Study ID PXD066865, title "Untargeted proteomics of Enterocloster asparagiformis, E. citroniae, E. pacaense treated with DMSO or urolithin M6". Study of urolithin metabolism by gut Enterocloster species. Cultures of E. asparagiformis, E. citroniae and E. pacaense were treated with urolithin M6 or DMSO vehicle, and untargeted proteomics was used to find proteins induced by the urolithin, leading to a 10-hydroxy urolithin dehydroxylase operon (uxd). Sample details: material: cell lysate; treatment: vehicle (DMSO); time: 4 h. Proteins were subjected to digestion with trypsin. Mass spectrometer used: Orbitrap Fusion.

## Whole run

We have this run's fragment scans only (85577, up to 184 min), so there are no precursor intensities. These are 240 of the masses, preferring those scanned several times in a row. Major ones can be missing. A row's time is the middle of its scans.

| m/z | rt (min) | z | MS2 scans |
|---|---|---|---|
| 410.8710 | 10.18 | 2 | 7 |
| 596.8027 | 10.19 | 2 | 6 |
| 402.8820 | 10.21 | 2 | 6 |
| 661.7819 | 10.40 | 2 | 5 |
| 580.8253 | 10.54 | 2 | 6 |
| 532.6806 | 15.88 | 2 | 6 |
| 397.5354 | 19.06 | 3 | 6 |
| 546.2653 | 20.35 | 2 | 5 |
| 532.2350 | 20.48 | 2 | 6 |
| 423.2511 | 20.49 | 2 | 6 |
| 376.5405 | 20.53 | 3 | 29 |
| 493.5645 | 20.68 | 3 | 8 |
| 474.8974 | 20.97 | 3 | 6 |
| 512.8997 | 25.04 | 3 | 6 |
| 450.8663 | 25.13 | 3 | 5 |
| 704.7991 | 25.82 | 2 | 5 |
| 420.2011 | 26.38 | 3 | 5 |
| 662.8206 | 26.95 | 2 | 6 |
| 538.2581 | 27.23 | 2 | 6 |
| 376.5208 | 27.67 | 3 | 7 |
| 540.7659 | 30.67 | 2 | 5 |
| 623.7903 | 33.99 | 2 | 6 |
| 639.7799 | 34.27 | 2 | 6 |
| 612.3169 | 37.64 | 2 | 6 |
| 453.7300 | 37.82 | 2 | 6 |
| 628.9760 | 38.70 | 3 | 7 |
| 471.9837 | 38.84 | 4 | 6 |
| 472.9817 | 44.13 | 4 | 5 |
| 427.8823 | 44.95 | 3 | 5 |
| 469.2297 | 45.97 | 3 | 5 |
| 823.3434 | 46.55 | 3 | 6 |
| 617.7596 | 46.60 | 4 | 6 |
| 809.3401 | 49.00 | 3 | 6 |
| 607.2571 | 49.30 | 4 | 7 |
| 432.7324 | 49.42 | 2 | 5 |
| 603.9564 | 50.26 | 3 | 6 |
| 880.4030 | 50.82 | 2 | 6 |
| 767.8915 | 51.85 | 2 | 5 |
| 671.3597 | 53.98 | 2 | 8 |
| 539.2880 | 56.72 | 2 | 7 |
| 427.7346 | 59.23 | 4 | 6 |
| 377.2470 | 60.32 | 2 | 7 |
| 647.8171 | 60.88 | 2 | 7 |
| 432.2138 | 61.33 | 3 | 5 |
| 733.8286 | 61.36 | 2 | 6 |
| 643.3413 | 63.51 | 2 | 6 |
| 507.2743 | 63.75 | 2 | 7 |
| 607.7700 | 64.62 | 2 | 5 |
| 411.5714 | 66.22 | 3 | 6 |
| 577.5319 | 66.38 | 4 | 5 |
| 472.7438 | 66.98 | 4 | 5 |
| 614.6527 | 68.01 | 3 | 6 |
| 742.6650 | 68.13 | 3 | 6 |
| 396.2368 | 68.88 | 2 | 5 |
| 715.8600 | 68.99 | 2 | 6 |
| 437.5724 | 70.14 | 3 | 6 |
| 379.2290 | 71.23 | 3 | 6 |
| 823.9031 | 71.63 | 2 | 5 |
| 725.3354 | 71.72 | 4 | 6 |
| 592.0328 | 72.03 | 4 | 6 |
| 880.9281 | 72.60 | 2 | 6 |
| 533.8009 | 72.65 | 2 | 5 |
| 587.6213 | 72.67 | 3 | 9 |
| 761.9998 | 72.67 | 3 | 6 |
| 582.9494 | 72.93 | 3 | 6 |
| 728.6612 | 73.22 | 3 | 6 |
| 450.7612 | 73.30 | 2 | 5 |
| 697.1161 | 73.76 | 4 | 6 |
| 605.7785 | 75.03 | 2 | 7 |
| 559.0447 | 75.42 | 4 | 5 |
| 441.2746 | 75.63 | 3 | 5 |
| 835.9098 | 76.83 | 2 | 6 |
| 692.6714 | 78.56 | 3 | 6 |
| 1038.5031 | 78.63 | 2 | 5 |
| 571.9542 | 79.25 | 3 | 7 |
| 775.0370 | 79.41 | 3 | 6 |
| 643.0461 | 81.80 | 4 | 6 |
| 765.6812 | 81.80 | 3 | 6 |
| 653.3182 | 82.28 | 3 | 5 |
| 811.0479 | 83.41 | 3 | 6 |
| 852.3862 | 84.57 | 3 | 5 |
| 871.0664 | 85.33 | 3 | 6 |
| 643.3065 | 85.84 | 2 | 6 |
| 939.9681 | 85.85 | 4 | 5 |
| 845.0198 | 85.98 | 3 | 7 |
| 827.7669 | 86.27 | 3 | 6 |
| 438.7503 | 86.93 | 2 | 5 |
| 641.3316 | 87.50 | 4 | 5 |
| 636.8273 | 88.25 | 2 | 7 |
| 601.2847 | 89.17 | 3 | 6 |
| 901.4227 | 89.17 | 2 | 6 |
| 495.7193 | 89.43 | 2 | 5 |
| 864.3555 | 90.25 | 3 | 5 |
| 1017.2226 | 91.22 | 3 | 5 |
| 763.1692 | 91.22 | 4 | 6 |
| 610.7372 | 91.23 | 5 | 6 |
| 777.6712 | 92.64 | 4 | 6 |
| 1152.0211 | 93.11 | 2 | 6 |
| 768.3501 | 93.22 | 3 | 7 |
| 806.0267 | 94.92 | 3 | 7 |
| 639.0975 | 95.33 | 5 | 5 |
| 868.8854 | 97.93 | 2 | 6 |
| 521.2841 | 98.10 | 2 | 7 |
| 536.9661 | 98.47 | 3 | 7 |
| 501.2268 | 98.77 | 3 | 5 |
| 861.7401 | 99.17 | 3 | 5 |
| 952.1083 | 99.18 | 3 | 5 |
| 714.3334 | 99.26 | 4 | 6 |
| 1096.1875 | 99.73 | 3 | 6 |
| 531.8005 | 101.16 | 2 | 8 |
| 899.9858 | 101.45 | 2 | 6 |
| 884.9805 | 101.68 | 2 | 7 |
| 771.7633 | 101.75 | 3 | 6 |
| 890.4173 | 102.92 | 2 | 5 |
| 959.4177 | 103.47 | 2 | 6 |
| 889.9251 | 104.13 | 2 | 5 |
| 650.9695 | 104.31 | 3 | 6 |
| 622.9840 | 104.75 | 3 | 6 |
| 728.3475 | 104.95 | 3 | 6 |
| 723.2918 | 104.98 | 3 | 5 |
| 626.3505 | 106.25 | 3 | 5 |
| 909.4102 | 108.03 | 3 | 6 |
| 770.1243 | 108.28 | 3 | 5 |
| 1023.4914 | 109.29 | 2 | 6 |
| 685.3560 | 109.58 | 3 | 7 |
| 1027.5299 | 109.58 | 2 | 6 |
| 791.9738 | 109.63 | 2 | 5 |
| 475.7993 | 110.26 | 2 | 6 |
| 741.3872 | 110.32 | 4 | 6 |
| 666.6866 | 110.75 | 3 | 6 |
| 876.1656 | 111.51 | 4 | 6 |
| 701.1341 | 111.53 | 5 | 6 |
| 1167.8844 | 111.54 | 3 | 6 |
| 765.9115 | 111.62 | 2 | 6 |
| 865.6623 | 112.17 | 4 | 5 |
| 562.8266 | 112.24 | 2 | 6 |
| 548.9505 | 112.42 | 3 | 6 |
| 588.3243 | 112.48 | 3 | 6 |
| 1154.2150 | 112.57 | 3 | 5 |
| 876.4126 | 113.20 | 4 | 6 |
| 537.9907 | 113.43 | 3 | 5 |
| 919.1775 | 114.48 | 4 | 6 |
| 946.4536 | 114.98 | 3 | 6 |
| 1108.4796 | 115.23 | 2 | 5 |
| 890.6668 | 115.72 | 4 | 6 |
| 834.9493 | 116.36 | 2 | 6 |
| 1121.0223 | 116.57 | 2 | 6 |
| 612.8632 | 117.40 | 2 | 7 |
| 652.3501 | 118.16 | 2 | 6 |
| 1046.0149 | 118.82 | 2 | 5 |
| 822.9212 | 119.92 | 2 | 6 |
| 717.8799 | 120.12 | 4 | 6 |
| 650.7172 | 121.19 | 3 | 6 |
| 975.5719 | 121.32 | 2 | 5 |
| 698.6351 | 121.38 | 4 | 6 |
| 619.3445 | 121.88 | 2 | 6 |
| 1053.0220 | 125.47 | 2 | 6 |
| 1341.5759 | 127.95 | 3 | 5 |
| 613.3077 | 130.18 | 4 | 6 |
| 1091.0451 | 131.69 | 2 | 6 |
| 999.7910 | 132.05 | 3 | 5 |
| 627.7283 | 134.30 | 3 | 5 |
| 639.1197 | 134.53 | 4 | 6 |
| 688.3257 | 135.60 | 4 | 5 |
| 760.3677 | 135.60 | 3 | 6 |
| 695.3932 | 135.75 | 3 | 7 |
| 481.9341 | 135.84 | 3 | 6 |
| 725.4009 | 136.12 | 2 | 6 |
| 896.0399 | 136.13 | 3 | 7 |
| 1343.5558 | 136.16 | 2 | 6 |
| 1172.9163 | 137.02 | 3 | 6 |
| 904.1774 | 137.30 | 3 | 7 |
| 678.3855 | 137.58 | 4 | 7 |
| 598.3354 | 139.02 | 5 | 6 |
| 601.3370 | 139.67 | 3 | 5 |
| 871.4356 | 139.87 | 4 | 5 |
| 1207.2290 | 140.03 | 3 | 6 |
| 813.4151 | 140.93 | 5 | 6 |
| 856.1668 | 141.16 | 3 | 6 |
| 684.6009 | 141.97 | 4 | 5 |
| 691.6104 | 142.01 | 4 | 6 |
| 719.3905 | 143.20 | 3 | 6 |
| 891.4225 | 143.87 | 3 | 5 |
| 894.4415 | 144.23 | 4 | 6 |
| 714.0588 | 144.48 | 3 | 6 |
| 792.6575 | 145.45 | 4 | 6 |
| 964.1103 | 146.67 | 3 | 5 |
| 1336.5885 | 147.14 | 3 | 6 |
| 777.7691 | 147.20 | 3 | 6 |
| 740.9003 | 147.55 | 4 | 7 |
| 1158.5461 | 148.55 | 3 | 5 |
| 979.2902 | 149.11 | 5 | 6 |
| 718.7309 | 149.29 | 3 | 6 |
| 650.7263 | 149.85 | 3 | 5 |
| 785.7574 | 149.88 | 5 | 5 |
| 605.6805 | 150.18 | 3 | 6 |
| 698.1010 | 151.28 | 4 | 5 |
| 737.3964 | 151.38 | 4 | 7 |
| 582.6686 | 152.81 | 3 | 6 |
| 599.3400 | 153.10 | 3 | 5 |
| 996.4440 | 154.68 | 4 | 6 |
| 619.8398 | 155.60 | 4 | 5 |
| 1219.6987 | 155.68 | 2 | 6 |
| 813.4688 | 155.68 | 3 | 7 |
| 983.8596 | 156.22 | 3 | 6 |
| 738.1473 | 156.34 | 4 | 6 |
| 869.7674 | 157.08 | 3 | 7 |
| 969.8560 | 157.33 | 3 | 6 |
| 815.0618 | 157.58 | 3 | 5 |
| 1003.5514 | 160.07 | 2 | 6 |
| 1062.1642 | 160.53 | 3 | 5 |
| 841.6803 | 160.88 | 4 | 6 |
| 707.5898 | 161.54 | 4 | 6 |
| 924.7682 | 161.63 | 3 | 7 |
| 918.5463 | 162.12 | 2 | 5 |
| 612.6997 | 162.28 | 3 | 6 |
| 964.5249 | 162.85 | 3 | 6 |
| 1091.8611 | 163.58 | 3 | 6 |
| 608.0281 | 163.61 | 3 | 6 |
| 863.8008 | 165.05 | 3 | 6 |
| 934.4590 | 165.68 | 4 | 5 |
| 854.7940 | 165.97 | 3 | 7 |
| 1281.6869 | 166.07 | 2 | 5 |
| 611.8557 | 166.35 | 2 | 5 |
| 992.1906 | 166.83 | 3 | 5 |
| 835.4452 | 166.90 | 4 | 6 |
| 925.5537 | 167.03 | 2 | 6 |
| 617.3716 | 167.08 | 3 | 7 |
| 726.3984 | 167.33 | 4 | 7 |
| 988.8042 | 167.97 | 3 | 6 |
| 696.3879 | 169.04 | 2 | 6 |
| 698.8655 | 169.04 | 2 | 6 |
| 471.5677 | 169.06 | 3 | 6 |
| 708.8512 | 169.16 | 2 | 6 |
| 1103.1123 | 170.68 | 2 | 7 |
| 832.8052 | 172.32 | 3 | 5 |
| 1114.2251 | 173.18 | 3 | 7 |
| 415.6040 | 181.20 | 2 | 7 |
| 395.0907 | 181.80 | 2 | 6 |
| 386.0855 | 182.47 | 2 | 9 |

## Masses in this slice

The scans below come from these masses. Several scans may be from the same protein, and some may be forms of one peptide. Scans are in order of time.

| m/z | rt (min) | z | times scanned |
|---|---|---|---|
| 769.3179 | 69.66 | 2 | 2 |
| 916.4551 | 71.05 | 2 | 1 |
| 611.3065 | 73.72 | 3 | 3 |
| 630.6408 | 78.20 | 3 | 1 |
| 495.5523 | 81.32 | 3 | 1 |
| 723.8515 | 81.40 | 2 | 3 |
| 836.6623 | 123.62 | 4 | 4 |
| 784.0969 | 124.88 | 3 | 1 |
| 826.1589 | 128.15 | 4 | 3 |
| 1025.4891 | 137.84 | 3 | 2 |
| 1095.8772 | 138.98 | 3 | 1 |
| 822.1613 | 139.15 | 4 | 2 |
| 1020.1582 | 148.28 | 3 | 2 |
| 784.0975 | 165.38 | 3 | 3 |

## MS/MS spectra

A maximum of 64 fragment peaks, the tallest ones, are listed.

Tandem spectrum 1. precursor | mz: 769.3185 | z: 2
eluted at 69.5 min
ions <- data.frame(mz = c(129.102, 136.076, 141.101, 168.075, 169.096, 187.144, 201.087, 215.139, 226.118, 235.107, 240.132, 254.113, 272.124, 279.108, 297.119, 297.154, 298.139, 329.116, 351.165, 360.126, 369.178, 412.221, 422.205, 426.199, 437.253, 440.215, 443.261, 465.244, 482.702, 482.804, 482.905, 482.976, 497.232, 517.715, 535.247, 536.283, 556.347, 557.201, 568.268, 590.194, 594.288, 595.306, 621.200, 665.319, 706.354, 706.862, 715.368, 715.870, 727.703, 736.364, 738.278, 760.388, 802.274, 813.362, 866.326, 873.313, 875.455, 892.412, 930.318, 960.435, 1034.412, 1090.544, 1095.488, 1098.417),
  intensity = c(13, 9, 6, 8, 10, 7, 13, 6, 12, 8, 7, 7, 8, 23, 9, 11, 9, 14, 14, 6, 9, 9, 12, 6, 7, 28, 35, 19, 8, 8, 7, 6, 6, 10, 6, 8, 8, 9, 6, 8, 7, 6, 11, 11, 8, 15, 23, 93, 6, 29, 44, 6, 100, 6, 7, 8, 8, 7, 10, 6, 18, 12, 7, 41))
Call: EAAPAPAGAPDM[Oxidation]GGM[Oxidation]Y - 99%
Matched peaks:
| m/z | ion |
|---|---|
| 329.12 | y(2) |
| 590.19 | y(5) |
| 802.27 | y(7) |
| 873.31 | y(8) |
| 1098.42 | y(11) |
| 201.09 | b(2) |
| 272.12 | b(3) |
| 369.18 | b(4) |
| 440.22 | b(5) |
| 665.32 | b(8) |
| 736.36 | b(9) |
| 1095.49 | b(12) |
| 738.28 | y(7)-64 |
| 254.11 | b(3)-18 |
| 351.17 | b(4)-18 |
| 422.21 | b(5)-18 |
| 412.22 | a(5) |
| 226.12 | int(PAG) |
| 240.13 | int(AAP) |
| 297.15 | int(APAG) |
| 465.24 | int(PAPAGA) |
| 621.20 | int(PDM[Oxidation]GGM[Oxidation]) |
| 136.08 | imm. Y |

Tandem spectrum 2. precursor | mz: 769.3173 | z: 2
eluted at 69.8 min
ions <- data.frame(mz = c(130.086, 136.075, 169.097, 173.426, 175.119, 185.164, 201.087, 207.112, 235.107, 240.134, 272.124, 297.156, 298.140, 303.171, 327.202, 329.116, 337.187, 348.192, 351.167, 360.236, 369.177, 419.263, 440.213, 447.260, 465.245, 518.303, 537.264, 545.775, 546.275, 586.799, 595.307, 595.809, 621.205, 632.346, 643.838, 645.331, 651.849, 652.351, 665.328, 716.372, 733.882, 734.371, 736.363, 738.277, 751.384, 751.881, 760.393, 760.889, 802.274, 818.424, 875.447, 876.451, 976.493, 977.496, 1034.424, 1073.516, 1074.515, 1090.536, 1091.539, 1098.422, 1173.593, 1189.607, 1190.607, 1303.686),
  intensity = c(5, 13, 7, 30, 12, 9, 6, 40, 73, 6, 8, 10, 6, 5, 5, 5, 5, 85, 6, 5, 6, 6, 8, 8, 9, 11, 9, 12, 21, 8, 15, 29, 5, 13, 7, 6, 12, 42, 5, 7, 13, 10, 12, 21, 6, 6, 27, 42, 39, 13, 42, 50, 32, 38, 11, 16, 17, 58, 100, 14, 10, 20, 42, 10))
The same precursor as scan 1 and at about the same time. Recurring here: scan 1's b(3), b(4), b(5), b(8), b(9), y(2), y(7) and y(11).
Call: EAAPAPAGAPDM[Oxidation]GGM[Oxidation]Y - 90%
Matched peaks:
| m/z | ion |
|---|---|
| 329.12 | y(2) |
| 802.27 | y(7) |
| 1098.42 | y(11) |
| 201.09 | b(2) |
| 272.12 | b(3) |
| 369.18 | b(4) |
| 440.21 | b(5) |
| 537.26 | b(6) |
| 665.33 | b(8) |
| 736.36 | b(9) |
| 738.28 | y(7)-64 |
| 1034.42 | y(11)-64 |
| 351.17 | b(4)-18 |
| 136.08 | imm. Y |
Likely co-fragmented peptide: AYLVNTGWNGTGKR, 2+, precursor 768.90. Ions: y(1) 175.12, b(2) 235.11, b(3) 348.19, y(3) 360.24, b(4) 447.26, y(5) 518.30, y(6) 632.35, y(7) 818.42, y(8) 875.45, y(9) 976.49, y(10) 1090.54, y(11) 1189.61

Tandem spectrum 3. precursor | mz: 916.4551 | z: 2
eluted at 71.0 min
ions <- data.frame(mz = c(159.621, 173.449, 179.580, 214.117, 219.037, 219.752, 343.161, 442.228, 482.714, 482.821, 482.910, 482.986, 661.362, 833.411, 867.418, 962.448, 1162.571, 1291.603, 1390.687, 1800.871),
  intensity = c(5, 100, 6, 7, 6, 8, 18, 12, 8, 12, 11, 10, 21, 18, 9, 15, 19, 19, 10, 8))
Call: VNEVVESLEGDEKTGAR - 99%
Matched peaks:
| m/z | ion |
|---|---|
| 661.36 | y(6) |
| 833.41 | y(8) |
| 962.45 | y(9) |
| 1162.57 | y(11) |
| 1291.60 | y(12) |
| 1390.69 | y(13) |
| 214.12 | b(2) |
| 343.16 | b(3) |
| 442.23 | b(4) |

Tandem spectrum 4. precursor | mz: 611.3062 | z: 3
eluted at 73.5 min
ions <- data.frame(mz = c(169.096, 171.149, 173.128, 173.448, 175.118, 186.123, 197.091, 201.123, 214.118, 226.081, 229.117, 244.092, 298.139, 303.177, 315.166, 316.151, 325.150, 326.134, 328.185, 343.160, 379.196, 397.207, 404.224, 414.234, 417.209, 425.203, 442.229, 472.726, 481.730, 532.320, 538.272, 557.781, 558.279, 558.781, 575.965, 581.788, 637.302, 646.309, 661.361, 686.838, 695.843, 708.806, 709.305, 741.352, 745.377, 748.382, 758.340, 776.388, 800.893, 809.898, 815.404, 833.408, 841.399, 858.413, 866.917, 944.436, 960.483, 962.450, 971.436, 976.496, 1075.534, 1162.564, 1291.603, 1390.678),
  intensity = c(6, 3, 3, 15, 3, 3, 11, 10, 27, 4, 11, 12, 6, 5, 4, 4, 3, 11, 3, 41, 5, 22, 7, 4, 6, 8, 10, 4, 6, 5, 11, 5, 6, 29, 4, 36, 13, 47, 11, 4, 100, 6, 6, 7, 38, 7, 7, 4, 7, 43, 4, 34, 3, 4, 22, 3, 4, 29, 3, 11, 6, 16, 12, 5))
The same neutral mass as scan 3, in a different charge state, but 2 min later. Recurring here: that scan's b(3), b(4), y(6), y(8), y(9), y(11), y(12) and y(13).
Call: VNEVVESLEGDEKTGAR - 99%
Matched peaks:
| m/z | ion |
|---|---|
| 175.12 | y(1) |
| 303.18 | y(3) |
| 404.22 | y(4) |
| 532.32 | y(5) |
| 661.36 | y(6) |
| 776.39 | y(7) |
| 833.41 | y(8) |
| 417.21 | y(8)^2 |
| 962.45 | y(9) |
| 481.73 | y(9)^2 |
| 1075.53 | y(10) |
| 538.27 | y(10)^2 |
| 1162.56 | y(11) |
| 581.79 | y(11)^2 |
| 1291.60 | y(12) |
| 646.31 | y(12)^2 |
| 1390.68 | y(13) |
| 695.84 | y(13)^2 |
| 745.38 | y(14)^2 |
| 809.90 | y(15)^2 |
| 866.92 | y(16)^2 |
| 214.12 | b(2) |
| 343.16 | b(3) |
| 442.23 | b(4) |
| 815.40 | y(8)-18 |
| 944.44 | y(9)-18 |
| 472.73 | y(9)-18^2 |
| 637.30 | y(12)-18^2 |
| 686.84 | y(13)-18^2 |
| 800.89 | y(15)-18^2 |
| 858.41 | y(16)-17^2 |
| 197.09 | b(2)-17 |
| 325.15 | b(3)-18 |
| 326.13 | b(3)-17 |
| 425.20 | b(4)-17 |
| 186.12 | a(2) |
| 315.17 | a(3) |
| 414.23 | a(4) |
| 173.13 | int(SL-28) |
| 201.12 | int(SL) |
| 226.08 | int(NE-18) |
| 229.12 | int(EV) |
| 244.09 | int(NE) |
| 298.14 | int(VES-18) |
| 316.15 | int(VES) |
| 328.19 | int(EVV) |

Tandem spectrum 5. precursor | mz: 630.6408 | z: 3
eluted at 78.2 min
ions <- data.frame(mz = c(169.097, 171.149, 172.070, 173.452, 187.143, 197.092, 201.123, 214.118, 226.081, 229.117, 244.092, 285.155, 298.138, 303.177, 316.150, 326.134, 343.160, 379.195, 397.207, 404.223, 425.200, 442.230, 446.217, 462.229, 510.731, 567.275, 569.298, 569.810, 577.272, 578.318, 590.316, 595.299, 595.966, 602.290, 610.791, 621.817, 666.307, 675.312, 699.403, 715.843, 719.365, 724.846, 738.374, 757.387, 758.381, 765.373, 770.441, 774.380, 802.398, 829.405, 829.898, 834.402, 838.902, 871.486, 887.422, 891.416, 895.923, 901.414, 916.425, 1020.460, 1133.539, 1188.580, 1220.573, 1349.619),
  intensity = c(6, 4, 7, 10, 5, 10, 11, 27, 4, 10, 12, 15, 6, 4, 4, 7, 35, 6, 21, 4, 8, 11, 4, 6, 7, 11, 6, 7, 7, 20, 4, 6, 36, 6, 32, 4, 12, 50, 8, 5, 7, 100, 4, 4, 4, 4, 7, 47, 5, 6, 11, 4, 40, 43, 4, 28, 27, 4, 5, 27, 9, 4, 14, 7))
Compared with scan 4, the neutral mass is about 58.00 Da heavier. Shared peaks include scan 4's b(2), b(3), b(4), y(3) and y(4). Moved by the same mass, divided by the ion's charge: that scan's y(6) to 719.37, y(7) to 834.40, y(8) to 891.42, y(8)^2 to 446.22, y(9) to 1020.46.
Call: VNEVVESLEGDEK[Carboxymethyl]TGAR - 70%
Matched peaks:
| m/z | ion |
|---|---|
| 303.18 | y(3) |
| 404.22 | y(4) |
| 719.37 | y(6) |
| 834.40 | y(7) |
| 891.42 | y(8) |
| 446.22 | y(8)^2 |
| 1020.46 | y(9) |
| 510.73 | y(9)^2 |
| 1133.54 | y(10) |
| 567.28 | y(10)^2 |
| 1220.57 | y(11) |
| 610.79 | y(11)^2 |
| 1349.62 | y(12) |
| 675.31 | y(12)^2 |
| 724.85 | y(13)^2 |
| 774.38 | y(14)^2 |
| 838.90 | y(15)^2 |
| 895.92 | y(16)^2 |
| 214.12 | b(2) |
| 343.16 | b(3) |
| 442.23 | b(4) |
| 666.31 | y(12)-18^2 |
| 715.84 | y(13)-18^2 |
| 765.37 | y(14)-18^2 |
| 829.90 | y(15)-18^2 |
| 197.09 | b(2)-17 |
| 326.13 | b(3)-17 |
| 425.20 | b(4)-17 |
| 201.12 | int(SL) |
| 226.08 | int(NE-18) |
| 229.12 | int(EV) |
| 244.09 | int(NE) |
| 298.14 | int(EK[Carboxymethyl]-18) |
| 316.15 | int(EK[Carboxymethyl]) |

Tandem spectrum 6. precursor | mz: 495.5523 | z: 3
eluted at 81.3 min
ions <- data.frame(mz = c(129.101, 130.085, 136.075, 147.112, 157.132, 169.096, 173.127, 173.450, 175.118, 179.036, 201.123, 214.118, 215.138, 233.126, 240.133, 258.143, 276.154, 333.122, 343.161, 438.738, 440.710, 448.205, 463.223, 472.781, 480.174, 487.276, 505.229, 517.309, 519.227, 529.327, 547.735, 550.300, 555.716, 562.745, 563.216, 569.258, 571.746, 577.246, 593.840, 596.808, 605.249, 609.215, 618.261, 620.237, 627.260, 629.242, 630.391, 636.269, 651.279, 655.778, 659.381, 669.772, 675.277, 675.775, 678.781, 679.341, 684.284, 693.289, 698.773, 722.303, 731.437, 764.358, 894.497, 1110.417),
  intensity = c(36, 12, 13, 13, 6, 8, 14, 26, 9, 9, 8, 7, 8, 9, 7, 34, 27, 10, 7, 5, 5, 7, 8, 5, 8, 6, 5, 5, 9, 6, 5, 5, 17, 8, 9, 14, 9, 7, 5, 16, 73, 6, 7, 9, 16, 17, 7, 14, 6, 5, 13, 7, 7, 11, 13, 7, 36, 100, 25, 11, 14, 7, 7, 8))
Compared with scan 4, the neutral mass is about 347.26 Da lighter. Recurring here: that scan's b(2) and b(3). Moved by the same mass, divided by the ion's charge: scan 4's y(14)^2 to 571.75 (y(10)^2 here), y(15)^2 to 636.27 (y(11)^2 here), y(16)^2 to 693.29 (y(12)^2 here).
Call: VNEVVESLEGDEK, carrying a calcium ion in place of two protons (+37.947 Da) at an undetermined site - 90%
Matched peaks:
| m/z | ion |
|---|---|
| 147.11 | y(1) |
| 276.15 | y(2) |
| 448.21 | y(4) |
| 577.25 | y(5) |
| 571.75 | y(10)^2 |
| 636.27 | y(11)^2 |
| 693.29 | y(12)^2 |
| 214.12 | b(2) |
| 343.16 | b(3) |
| 129.10 | y(1)-18 |
| 130.09 | y(1)-17 |
| 258.14 | y(2)-18 |
| 562.75 | y(10)-18^2 |
| 627.26 | y(11)-18^2 |
| 684.28 | y(12)-18^2 |

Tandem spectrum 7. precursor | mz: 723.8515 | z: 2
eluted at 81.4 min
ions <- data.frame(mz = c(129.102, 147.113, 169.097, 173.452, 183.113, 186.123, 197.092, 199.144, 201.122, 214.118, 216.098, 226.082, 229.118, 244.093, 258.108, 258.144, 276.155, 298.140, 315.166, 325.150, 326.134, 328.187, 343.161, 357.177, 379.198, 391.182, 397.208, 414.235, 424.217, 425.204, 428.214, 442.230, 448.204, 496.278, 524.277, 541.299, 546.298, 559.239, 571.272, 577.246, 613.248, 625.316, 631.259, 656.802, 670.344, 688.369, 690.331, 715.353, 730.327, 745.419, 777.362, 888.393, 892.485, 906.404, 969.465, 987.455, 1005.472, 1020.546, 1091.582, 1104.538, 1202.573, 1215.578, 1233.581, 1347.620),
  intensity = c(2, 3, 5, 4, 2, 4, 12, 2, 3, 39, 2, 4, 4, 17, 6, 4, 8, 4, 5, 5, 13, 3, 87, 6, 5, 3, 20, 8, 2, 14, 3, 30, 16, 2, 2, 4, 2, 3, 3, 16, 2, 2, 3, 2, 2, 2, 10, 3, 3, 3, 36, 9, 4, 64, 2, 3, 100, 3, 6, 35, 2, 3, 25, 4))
Compared with scan 6, this peptide measures about 37.95 Da lighter. Recurring here: that scan's b(2), b(3), y(1), y(2), y(4) and y(5).
Call: VNEVVESLEGDEK - 99%
Matched peaks:
| m/z | ion |
|---|---|
| 147.11 | y(1) |
| 276.16 | y(2) |
| 391.18 | y(3) |
| 448.20 | y(4) |
| 577.25 | y(5) |
| 690.33 | y(6) |
| 777.36 | y(7) |
| 906.40 | y(8) |
| 1005.47 | y(9) |
| 1104.54 | y(10) |
| 1233.58 | y(11) |
| 1347.62 | y(12) |
| 214.12 | b(2) |
| 343.16 | b(3) |
| 442.23 | b(4) |
| 541.30 | b(5) |
| 670.34 | b(6) |
| 129.10 | y(1)-18 |
| 258.14 | y(2)-18 |
| 559.24 | y(5)-18 |
| 888.39 | y(8)-18 |
| 987.46 | y(9)-18 |
| 1215.58 | y(11)-18 |
| 197.09 | b(2)-17 |
| 325.15 | b(3)-18 |
| 326.13 | b(3)-17 |
| 424.22 | b(4)-18 |
| 425.20 | b(4)-17 |
| 186.12 | a(2) |
| 315.17 | a(3) |
| 414.24 | a(4) |
| 183.11 | int(SL-18) |
| 199.14 | int(VV) |
| 201.12 | int(SL) |
| 216.10 | int(NE-28) |
| 226.08 | int(NE-18) |
| 229.12 | int(EV) |
| 244.09 | int(NE) |
| 328.19 | int(EVV) |

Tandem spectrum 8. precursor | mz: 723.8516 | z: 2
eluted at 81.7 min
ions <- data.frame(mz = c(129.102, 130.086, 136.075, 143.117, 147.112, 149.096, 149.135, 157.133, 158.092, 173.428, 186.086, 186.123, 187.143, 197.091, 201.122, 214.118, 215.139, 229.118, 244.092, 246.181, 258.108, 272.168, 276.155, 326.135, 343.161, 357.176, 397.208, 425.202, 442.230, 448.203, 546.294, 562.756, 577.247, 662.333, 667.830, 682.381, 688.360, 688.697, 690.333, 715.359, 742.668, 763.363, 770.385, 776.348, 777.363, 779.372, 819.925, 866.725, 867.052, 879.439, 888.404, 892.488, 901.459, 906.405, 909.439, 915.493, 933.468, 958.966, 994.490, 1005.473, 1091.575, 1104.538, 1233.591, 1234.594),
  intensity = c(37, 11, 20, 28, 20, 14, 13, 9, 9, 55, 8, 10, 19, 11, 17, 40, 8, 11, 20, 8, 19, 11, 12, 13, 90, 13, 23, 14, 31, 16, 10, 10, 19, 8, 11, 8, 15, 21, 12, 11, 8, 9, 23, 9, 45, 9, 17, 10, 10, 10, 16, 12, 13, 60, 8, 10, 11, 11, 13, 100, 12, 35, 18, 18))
The same precursor as scan 7 and at about the same time. Recurring here: scan 7's y(4), y(5), y(6), y(7), y(8), y(9), y(10) and y(11).
Call: VNEVVESLEGDEK - 99%
Matched peaks:
| m/z | ion |
|---|---|
| 147.11 | y(1) |
| 276.16 | y(2) |
| 448.20 | y(4) |
| 577.25 | y(5) |
| 690.33 | y(6) |
| 777.36 | y(7) |
| 906.41 | y(8) |
| 1005.47 | y(9) |
| 1104.54 | y(10) |
| 1233.59 | y(11) |
| 214.12 | b(2) |
| 343.16 | b(3) |
| 442.23 | b(4) |
| 129.10 | y(1)-18 |
| 130.09 | y(1)-17 |
| 888.40 | y(8)-18 |
| 197.09 | b(2)-17 |
| 326.14 | b(3)-17 |
| 425.20 | b(4)-17 |
| 186.12 | a(2) |
| 201.12 | int(SL) |
| 229.12 | int(EV) |
| 244.09 | int(NE) |
| 1234.59 | y(11) isotope |

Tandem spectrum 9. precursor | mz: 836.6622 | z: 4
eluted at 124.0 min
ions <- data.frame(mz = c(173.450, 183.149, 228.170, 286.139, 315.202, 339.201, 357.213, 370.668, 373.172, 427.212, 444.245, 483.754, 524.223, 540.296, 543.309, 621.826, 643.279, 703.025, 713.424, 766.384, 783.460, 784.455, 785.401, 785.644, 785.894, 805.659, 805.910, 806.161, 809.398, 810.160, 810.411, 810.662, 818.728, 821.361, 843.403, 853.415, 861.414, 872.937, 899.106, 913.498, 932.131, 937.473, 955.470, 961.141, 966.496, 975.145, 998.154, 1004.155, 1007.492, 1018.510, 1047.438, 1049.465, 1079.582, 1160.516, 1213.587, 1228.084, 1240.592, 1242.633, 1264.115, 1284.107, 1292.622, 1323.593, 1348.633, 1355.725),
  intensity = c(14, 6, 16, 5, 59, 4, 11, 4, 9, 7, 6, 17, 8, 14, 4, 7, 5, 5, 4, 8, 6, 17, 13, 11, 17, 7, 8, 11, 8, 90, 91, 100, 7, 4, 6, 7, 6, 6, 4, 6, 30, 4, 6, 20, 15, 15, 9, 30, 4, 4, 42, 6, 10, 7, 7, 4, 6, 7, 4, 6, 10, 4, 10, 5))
Call: none found

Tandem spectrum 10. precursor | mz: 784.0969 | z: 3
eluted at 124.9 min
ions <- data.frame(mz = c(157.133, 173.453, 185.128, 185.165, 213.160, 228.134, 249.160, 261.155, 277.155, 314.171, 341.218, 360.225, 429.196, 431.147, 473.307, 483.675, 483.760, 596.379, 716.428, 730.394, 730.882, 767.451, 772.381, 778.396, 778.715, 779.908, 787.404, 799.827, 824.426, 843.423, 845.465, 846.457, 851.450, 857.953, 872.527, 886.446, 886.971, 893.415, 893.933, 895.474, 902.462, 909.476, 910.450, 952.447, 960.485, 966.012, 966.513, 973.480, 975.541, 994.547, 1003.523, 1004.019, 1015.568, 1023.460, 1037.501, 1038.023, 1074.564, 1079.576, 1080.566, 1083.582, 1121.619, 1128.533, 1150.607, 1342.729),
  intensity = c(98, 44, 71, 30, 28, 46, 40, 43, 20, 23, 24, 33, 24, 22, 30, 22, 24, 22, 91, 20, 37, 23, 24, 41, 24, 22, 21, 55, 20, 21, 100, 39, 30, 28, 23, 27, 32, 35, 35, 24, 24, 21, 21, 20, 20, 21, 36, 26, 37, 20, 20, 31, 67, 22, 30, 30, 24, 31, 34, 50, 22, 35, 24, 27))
Call: ALESPLFHIAANAGLEGSVIVNK - 99%
Matched peaks:
| m/z | ion |
|---|---|
| 261.16 | y(2) |
| 360.23 | y(3) |
| 473.31 | y(4) |
| 716.43 | y(7) |
| 845.47 | y(8) |
| 1015.57 | y(10) |
| 1342.73 | y(14) |
| 975.54 | y(19)^2 |
| 1083.58 | y(21)^2 |
| 185.13 | b(2) |
| 314.17 | b(3) |
| 895.47 | b(8) |
| 1079.58 | b(10) |
| 1150.61 | b(11) |
| 846.46 | b(17)^2 |
| 1074.56 | y(21)-18^2 |
| 157.13 | a(2) |

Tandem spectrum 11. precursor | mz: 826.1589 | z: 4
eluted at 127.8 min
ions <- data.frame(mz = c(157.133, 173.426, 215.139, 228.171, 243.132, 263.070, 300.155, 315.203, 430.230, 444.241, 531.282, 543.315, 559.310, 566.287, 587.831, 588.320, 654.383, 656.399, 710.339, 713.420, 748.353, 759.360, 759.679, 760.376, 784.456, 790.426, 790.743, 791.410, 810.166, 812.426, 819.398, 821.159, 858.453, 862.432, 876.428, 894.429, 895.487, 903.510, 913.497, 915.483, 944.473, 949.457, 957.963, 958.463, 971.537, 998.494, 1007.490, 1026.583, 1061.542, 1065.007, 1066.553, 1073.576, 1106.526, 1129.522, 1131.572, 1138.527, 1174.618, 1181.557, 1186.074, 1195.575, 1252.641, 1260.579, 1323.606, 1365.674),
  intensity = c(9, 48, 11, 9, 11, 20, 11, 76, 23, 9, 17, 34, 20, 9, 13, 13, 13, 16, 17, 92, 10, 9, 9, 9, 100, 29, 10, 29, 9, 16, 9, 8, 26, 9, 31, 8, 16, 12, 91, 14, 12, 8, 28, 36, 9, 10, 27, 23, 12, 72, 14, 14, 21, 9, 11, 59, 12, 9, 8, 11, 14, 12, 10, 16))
Call: VKESPIGTGFDAYKEEYVDM[Oxidation]IEAGILDPAK - 99%
Matched peaks:
| m/z | ion |
|---|---|
| 315.20 | y(3) |
| 430.23 | y(4) |
| 543.32 | y(5) |
| 656.40 | y(6) |
| 713.42 | y(7) |
| 784.46 | y(8) |
| 913.50 | y(9) |
| 1026.58 | y(10) |
| 228.17 | b(2) |
| 444.24 | b(4) |
| 654.38 | b(6) |
| 1131.57 | b(11) |
| 566.29 | b(11)^2 |
| 1365.67 | b(13) |
| 876.43 | b(16)^2 |
| 957.96 | b(17)^2 |
| 1007.49 | b(18)^2 |
| 1065.01 | b(19)^2 |
| 710.34 | b(19)^3 |
| 1138.53 | b(20)^2 |
| 759.36 | b(20)^3 |
| 1323.61 | b(24)^2 |
| 895.49 | y(9)-18 |
| 949.46 | b(17)-17^2 |
| 998.49 | b(18)-18^2 |
| 1129.52 | b(20)-18^2 |
| 1186.07 | b(21)-18^2 |
| 810.17 | precursor-64^4 |
| 215.14 | int(IE-28) |
| 243.13 | int(IE) |
| 263.07 | int(DM[Oxidation]) |
| 958.46 | b(17)^2 isotope |

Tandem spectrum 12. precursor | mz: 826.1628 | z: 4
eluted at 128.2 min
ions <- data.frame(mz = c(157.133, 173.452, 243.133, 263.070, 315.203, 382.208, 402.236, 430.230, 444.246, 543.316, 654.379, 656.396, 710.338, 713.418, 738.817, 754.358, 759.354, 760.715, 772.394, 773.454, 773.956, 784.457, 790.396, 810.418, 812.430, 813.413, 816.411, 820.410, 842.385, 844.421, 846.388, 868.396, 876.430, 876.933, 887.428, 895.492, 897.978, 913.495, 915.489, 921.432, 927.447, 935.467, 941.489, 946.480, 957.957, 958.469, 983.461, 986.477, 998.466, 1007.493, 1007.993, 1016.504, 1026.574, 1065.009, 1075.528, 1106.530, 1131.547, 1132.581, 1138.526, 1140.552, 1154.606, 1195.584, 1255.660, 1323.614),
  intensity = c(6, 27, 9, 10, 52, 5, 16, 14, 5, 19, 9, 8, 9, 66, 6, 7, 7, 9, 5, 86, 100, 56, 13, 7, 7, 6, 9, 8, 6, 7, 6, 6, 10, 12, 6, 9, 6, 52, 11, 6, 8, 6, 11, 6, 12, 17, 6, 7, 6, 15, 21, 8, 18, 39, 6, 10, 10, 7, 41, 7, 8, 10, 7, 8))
Same precursor as scan 11 and at about the same time. Shared peaks include scan 11's y(3), y(4), y(5), y(6), y(7), y(8), y(9) and y(10).
Call: VKESPIGTGFDAYKEEYVDM[Oxidation]IEAGILDPAK - 99%
Matched peaks:
| m/z | ion |
|---|---|
| 315.20 | y(3) |
| 430.23 | y(4) |
| 543.32 | y(5) |
| 656.40 | y(6) |
| 713.42 | y(7) |
| 784.46 | y(8) |
| 913.50 | y(9) |
| 1026.57 | y(10) |
| 444.25 | b(4) |
| 654.38 | b(6) |
| 876.43 | b(16)^2 |
| 957.96 | b(17)^2 |
| 1007.49 | b(18)^2 |
| 1065.01 | b(19)^2 |
| 710.34 | b(19)^3 |
| 1138.53 | b(20)^2 |
| 759.35 | b(20)^3 |
| 1323.61 | b(24)^2 |
| 895.49 | y(9)-18 |
| 243.13 | int(IE) |
| 263.07 | int(DM[Oxidation]) |
| 876.93 | b(16)^2 isotope |
| 1007.99 | b(18)^2 isotope |

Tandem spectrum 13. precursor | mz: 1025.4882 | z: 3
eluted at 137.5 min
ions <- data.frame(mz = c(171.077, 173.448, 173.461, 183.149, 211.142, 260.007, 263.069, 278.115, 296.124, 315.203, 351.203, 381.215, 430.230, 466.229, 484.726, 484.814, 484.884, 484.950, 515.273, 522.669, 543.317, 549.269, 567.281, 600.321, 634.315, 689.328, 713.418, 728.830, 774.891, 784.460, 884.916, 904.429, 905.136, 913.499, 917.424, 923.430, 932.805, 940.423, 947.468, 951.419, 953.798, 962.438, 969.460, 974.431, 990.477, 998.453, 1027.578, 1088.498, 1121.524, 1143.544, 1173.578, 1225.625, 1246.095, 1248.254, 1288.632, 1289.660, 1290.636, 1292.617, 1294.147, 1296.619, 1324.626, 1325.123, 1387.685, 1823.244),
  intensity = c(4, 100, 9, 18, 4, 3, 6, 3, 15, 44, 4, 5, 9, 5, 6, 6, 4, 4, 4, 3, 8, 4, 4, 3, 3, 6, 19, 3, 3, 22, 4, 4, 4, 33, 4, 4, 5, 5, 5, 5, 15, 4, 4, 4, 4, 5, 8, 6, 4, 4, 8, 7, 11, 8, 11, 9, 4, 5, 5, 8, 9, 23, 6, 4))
Against scan 11, this peptide measures about 227.16 Da lighter. Shared peaks include that scan's y(3), y(4), y(5), y(7), y(8) and y(9). Moved by the same mass, divided by the ion's charge: that scan's b(19)^2 to 951.42 (b(17)^2 here).
Call: ESPIGTGFDAYKEEYVDM[Oxidation]IEAGILDPAK - 90%
Matched peaks:
| m/z | ion |
|---|---|
| 315.20 | y(3) |
| 430.23 | y(4) |
| 543.32 | y(5) |
| 713.42 | y(7) |
| 784.46 | y(8) |
| 913.50 | y(9) |
| 1288.63 | y(12) |
| 1143.54 | y(20)^2 |
| 1324.63 | y(24)^2 |
| 951.42 | b(17)^2 |
| 296.12 | b(3)-18 |
| 466.23 | b(5)-18 |
| 567.28 | b(6)-18 |
| 689.33 | b(13)-18^2 |
| 884.92 | b(16)-18^2 |
| 1325.12 | y(24)^2 isotope |

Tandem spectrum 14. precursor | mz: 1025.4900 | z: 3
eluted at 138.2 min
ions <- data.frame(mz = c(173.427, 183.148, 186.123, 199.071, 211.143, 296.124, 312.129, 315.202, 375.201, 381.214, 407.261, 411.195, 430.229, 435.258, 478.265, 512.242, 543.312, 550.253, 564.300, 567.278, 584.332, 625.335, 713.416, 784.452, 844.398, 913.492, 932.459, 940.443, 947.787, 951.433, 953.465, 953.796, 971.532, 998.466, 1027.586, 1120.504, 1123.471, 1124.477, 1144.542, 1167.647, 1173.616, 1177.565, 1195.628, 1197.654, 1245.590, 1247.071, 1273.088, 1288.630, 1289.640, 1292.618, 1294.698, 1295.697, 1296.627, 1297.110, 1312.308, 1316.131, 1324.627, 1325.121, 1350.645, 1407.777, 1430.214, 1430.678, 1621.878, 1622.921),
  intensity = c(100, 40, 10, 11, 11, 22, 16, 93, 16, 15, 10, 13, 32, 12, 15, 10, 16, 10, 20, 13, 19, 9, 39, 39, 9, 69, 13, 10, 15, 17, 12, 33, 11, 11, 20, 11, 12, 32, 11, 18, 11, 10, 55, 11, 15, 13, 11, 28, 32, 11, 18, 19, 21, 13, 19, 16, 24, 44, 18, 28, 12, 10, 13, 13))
The same precursor as scan 13. Shared peaks include scan 13's y(3), y(4), y(5), y(7), y(8), y(9), y(12) and y(24)^2.
Call: ESPIGTGFDAYKEEYVDM[Oxidation]IEAGILDPAK - 90%
Matched peaks:
| m/z | ion |
|---|---|
| 315.20 | y(3) |
| 430.23 | y(4) |
| 543.31 | y(5) |
| 713.42 | y(7) |
| 784.45 | y(8) |
| 913.49 | y(9) |
| 1173.62 | y(11) |
| 1288.63 | y(12) |
| 1245.59 | y(22)^2 |
| 1324.63 | y(24)^2 |
| 953.47 | y(26)^3 |
| 951.43 | b(17)^2 |
| 1292.62 | y(24)-64^2 |
| 199.07 | b(2)-18 |
| 296.12 | b(3)-18 |
| 567.28 | b(6)-18 |
| 1120.50 | b(11)-18 |
| 550.25 | int(YKEE) |
| 953.80 | y(26)^3 isotope |
| 1289.64 | y(12) isotope |
| 1325.12 | y(24)^2 isotope |

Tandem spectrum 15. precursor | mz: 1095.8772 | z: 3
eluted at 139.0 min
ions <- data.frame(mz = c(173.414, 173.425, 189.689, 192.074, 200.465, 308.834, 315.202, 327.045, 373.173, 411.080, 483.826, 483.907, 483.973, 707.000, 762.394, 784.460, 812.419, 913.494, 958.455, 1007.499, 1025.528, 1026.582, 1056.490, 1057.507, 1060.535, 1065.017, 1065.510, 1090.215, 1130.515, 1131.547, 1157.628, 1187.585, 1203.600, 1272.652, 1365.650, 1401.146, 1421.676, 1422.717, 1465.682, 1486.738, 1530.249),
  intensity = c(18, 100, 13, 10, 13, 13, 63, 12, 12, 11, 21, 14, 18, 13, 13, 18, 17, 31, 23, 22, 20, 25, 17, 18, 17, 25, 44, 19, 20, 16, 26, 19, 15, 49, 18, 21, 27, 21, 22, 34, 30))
Relative to scan 11, the neutral mass is about 16.00 Da lighter. Recurring here: that scan's b(11), b(13), b(18)^2, b(19)^2, y(3), y(8), y(9) and y(10). Moved by the same mass, divided by the ion's charge: that scan's b(20)^2 to 1130.52.
Call: VKESPIGTGFDAYKEEYVDMIEAGILDPAK - 90%
Matched peaks:
| m/z | ion |
|---|---|
| 315.20 | y(3) |
| 784.46 | y(8) |
| 913.49 | y(9) |
| 1026.58 | y(10) |
| 1157.63 | y(11) |
| 1272.65 | y(12) |
| 1421.68 | y(26)^2 |
| 1131.55 | b(11) |
| 1365.65 | b(13) |
| 1007.50 | b(18)^2 |
| 1065.02 | b(19)^2 |
| 1130.52 | b(20)^2 |
| 1056.49 | b(19)-17^2 |
| 1090.22 | precursor-17^3 |
| 1065.51 | b(19)^2 isotope |

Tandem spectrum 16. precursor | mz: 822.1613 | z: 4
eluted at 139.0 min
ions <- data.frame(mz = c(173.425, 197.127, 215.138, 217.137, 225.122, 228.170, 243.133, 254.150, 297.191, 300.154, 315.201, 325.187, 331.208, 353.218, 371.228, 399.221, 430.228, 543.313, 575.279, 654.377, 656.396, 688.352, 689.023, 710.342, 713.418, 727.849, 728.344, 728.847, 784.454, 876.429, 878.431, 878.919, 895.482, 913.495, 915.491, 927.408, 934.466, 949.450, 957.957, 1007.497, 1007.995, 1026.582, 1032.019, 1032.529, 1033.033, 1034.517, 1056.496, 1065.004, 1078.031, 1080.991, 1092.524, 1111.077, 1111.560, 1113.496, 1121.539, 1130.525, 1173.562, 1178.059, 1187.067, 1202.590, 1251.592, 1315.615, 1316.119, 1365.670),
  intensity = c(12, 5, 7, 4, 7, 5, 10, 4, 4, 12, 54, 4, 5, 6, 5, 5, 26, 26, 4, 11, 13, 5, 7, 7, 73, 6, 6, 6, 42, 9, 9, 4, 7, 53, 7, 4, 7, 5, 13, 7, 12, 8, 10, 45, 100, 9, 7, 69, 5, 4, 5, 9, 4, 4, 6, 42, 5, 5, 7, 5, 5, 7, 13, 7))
The same neutral mass as scan 15, in a different charge state and at about the same time. Shared peaks include that scan's b(13), b(18)^2, b(19)^2, b(20)^2, y(3), y(8), y(9) and y(10).
Call: VKESPIGTGFDAYKEEYVDMIEAGILDPAK - 99%
Matched peaks:
| m/z | ion |
|---|---|
| 315.20 | y(3) |
| 430.23 | y(4) |
| 543.31 | y(5) |
| 656.40 | y(6) |
| 713.42 | y(7) |
| 784.45 | y(8) |
| 913.50 | y(9) |
| 1026.58 | y(10) |
| 1078.03 | y(19)^2 |
| 228.17 | b(2) |
| 654.38 | b(6) |
| 1365.67 | b(13) |
| 876.43 | b(16)^2 |
| 957.96 | b(17)^2 |
| 1007.50 | b(18)^2 |
| 1065.00 | b(19)^2 |
| 710.34 | b(19)^3 |
| 1130.53 | b(20)^2 |
| 1187.07 | b(21)^2 |
| 1251.59 | b(22)^2 |
| 1315.62 | b(24)^2 |
| 297.19 | y(3)-18 |
| 895.48 | y(9)-18 |
| 949.45 | b(17)-17^2 |
| 1056.50 | b(19)-17^2 |
| 1178.06 | b(21)-18^2 |
| 215.14 | int(IE-28) |
| 225.12 | int(IE-18) |
| 243.13 | int(IE) |
| 399.22 | int(GILD) |
| 1008.00 | b(18)^2 isotope |
| 1316.12 | b(24)^2 isotope |

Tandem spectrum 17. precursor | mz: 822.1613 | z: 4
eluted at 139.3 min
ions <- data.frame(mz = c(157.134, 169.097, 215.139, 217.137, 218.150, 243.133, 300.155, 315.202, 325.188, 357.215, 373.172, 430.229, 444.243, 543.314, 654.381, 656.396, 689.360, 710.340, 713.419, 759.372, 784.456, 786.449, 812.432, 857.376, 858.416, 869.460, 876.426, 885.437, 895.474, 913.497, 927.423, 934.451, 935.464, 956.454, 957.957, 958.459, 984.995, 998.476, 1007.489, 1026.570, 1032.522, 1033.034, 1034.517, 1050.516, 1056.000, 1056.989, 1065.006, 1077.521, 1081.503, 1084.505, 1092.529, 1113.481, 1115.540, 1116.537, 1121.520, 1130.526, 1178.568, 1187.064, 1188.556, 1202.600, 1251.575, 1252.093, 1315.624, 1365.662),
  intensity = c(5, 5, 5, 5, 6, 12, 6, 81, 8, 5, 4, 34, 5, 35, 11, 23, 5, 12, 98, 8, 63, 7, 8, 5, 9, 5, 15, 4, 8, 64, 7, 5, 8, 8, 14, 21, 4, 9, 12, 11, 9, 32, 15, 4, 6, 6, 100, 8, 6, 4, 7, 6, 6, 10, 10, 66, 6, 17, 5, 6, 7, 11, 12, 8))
Same precursor as scan 16 and at about the same time. Shared peaks include scan 16's b(24)^2, y(3), y(4), y(5), y(6), y(7), y(8) and y(9).
Call: VKESPIGTGFDAYKEEYVDMIEAGILDPAK - 99%
Matched peaks:
| m/z | ion |
|---|---|
| 218.15 | y(2) |
| 315.20 | y(3) |
| 430.23 | y(4) |
| 543.31 | y(5) |
| 656.40 | y(6) |
| 713.42 | y(7) |
| 784.46 | y(8) |
| 913.50 | y(9) |
| 357.22 | b(3) |
| 444.24 | b(4) |
| 654.38 | b(6) |
| 1202.60 | b(12) |
| 1365.66 | b(13) |
| 876.43 | b(16)^2 |
| 957.96 | b(17)^2 |
| 1007.49 | b(18)^2 |
| 1065.01 | b(19)^2 |
| 710.34 | b(19)^3 |
| 1130.53 | b(20)^2 |
| 1187.06 | b(21)^2 |
| 858.42 | b(23)^3 |
| 1315.62 | b(24)^2 |
| 1056.00 | b(19)-18^2 |
| 1121.52 | b(20)-18^2 |
| 169.10 | int(PA) |
| 215.14 | int(IE-28) |
| 243.13 | int(IE) |
| 958.46 | b(17)^2 isotope |

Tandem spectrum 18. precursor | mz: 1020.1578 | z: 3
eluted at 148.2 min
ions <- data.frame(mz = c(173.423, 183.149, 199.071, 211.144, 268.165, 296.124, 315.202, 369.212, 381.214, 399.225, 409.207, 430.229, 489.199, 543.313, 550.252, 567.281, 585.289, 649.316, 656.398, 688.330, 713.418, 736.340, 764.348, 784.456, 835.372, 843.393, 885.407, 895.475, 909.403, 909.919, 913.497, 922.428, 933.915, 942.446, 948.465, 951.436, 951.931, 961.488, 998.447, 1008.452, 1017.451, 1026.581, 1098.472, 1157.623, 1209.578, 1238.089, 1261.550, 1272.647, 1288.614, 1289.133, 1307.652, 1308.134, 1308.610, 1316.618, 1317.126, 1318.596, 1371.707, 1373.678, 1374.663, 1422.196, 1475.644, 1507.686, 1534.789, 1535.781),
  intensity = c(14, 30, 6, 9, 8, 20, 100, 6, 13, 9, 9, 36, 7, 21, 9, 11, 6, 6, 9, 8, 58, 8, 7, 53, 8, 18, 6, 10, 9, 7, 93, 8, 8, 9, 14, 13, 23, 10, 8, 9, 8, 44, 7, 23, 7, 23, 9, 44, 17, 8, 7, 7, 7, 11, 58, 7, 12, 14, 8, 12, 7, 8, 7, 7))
Compared with scan 13, the neutral mass is about 15.99 Da lighter. Shared peaks include that scan's y(3), y(4), y(5), y(7), y(8) and y(9). Shifted by that mass, divided by the ion's charge: scan 13's y(12) to 1272.65, y(24)^2 to 1316.62.
Call: ESPIGTGFDAYKEEYVDMIEAGILDPAK - 99%
Matched peaks:
| m/z | ion |
|---|---|
| 315.20 | y(3) |
| 430.23 | y(4) |
| 543.31 | y(5) |
| 656.40 | y(6) |
| 713.42 | y(7) |
| 784.46 | y(8) |
| 913.50 | y(9) |
| 1026.58 | y(10) |
| 1157.62 | y(11) |
| 1272.65 | y(12) |
| 1371.71 | y(13) |
| 1534.79 | y(14) |
| 1316.62 | y(24)^2 |
| 585.29 | b(6) |
| 199.07 | b(2)-18 |
| 296.12 | b(3)-18 |
| 409.21 | b(4)-18 |
| 567.28 | b(6)-18 |
| 835.37 | b(15)-18^2 |
| 885.41 | b(16)-17^2 |
| 183.15 | int(PI-28) |
| 211.14 | int(PI) |
| 268.17 | int(PIG) |
| 369.21 | int(PIGT) |
| 399.23 | int(GILD) |
| 489.20 | int(DMIE) |
| 550.25 | int(YKEE) |
| 1535.78 | y(14) isotope |

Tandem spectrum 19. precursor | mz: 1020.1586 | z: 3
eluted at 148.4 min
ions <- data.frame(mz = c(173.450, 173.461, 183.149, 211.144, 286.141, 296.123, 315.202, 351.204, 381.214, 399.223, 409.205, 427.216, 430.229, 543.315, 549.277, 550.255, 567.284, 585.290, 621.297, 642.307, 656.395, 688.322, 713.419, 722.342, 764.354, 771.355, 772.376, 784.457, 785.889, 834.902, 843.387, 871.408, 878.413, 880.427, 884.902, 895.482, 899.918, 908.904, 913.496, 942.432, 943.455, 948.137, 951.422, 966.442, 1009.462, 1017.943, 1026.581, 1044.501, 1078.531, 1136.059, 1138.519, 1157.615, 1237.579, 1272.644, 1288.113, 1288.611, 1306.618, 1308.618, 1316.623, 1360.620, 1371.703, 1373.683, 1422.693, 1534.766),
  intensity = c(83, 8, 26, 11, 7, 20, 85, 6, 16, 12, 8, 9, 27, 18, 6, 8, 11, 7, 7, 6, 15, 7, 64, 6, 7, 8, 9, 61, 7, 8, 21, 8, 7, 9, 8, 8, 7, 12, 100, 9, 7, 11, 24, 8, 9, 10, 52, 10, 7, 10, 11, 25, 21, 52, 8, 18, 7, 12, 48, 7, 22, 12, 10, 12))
The same precursor as scan 18 and at about the same time. Shared peaks include scan 18's y(8), y(9), y(10), y(11), y(12), y(13), y(14) and y(24)^2.
Call: ESPIGTGFDAYKEEYVDMIEAGILDPAK - 99%
Matched peaks:
| m/z | ion |
|---|---|
| 315.20 | y(3) |
| 430.23 | y(4) |
| 543.32 | y(5) |
| 656.40 | y(6) |
| 713.42 | y(7) |
| 784.46 | y(8) |
| 913.50 | y(9) |
| 1026.58 | y(10) |
| 1157.62 | y(11) |
| 1272.64 | y(12) |
| 1371.70 | y(13) |
| 1534.77 | y(14) |
| 1237.58 | y(22)^2 |
| 1288.11 | y(23)^2 |
| 1316.62 | y(24)^2 |
| 948.14 | y(26)^3 |
| 427.22 | b(4) |
| 585.29 | b(6) |
| 642.31 | b(7) |
| 951.42 | b(17)^2 |
| 895.48 | y(9)-18 |
| 296.12 | b(3)-18 |
| 409.21 | b(4)-18 |
| 567.28 | b(6)-18 |
| 771.36 | b(8)-18 |
| 884.90 | b(16)-18^2 |
| 1306.62 | b(24)-17^2 |
| 286.14 | a(3) |
| 399.22 | a(4) |
| 183.15 | int(PI-28) |
| 211.14 | int(PI) |
| 1288.61 | y(23)^2 isotope |

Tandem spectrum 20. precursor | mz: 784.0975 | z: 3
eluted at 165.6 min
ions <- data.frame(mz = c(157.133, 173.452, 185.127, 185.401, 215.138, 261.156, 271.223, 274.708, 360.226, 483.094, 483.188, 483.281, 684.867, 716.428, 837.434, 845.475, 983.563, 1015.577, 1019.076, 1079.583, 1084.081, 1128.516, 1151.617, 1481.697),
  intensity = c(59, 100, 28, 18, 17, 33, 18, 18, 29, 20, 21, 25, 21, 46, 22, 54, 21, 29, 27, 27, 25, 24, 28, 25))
The same precursor as scan 10, but 41 min later. The peaks in common include scan 10's b(2), b(10), y(2), y(3), y(7), y(8) and y(10).
Call: ALESPLFHIAANAGLEGSVIVNK - 90%
Matched peaks:
| m/z | ion |
|---|---|
| 261.16 | y(2) |
| 360.23 | y(3) |
| 716.43 | y(7) |
| 845.48 | y(8) |
| 1015.58 | y(10) |
| 1019.08 | y(20)^2 |
| 185.13 | b(2) |
| 1079.58 | b(10) |
| 837.43 | b(17)-18^2 |
| 157.13 | a(2) |

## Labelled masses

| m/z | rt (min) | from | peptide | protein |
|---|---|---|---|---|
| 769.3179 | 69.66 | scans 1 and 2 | EAAPAPAGAPDM[Oxidation]GGM[Oxidation]Y | groL |
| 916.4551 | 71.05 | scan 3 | VNEVVESLEGDEKTGAR | groL |
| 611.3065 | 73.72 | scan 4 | VNEVVESLEGDEKTGAR | groL |
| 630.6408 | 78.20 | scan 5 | VNEVVESLEGDEK[Carboxymethyl]TGAR (uncertain) | groL, if the peptide is right |
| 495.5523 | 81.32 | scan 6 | VNEVVESLEGDEK plus a calcium ion in place of two protons (+37.947 Da), site not determined | groL |
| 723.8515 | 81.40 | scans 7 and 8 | VNEVVESLEGDEK | groL |
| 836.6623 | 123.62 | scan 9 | unlabelled | - |
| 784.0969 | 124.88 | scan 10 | ALESPLFHIAANAGLEGSVIVNK | groL |
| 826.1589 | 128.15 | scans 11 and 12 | VKESPIGTGFDAYKEEYVDM[Oxidation]IEAGILDPAK | groL |
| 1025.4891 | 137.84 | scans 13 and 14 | ESPIGTGFDAYKEEYVDM[Oxidation]IEAGILDPAK | groL |
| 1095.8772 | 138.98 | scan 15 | VKESPIGTGFDAYKEEYVDMIEAGILDPAK | groL |
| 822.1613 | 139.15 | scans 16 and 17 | VKESPIGTGFDAYKEEYVDMIEAGILDPAK | groL |
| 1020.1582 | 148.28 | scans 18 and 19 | ESPIGTGFDAYKEEYVDMIEAGILDPAK | groL |
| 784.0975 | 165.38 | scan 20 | ALESPLFHIAANAGLEGSVIVNK | groL |

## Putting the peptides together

- Scans 1, 2, 3, 4, 6, 7, 8, 10, 11, 12, 13, 14, 15, 16, 17, 18, 19 and 20: 6 peptides of Chaperonin GroEL (groL, C0CXN0, [Clostridium] asparagiforme). These scans cover residues 424-440, 445-497 and 525-540 of its 540 residues. Scan 5 may belong here too.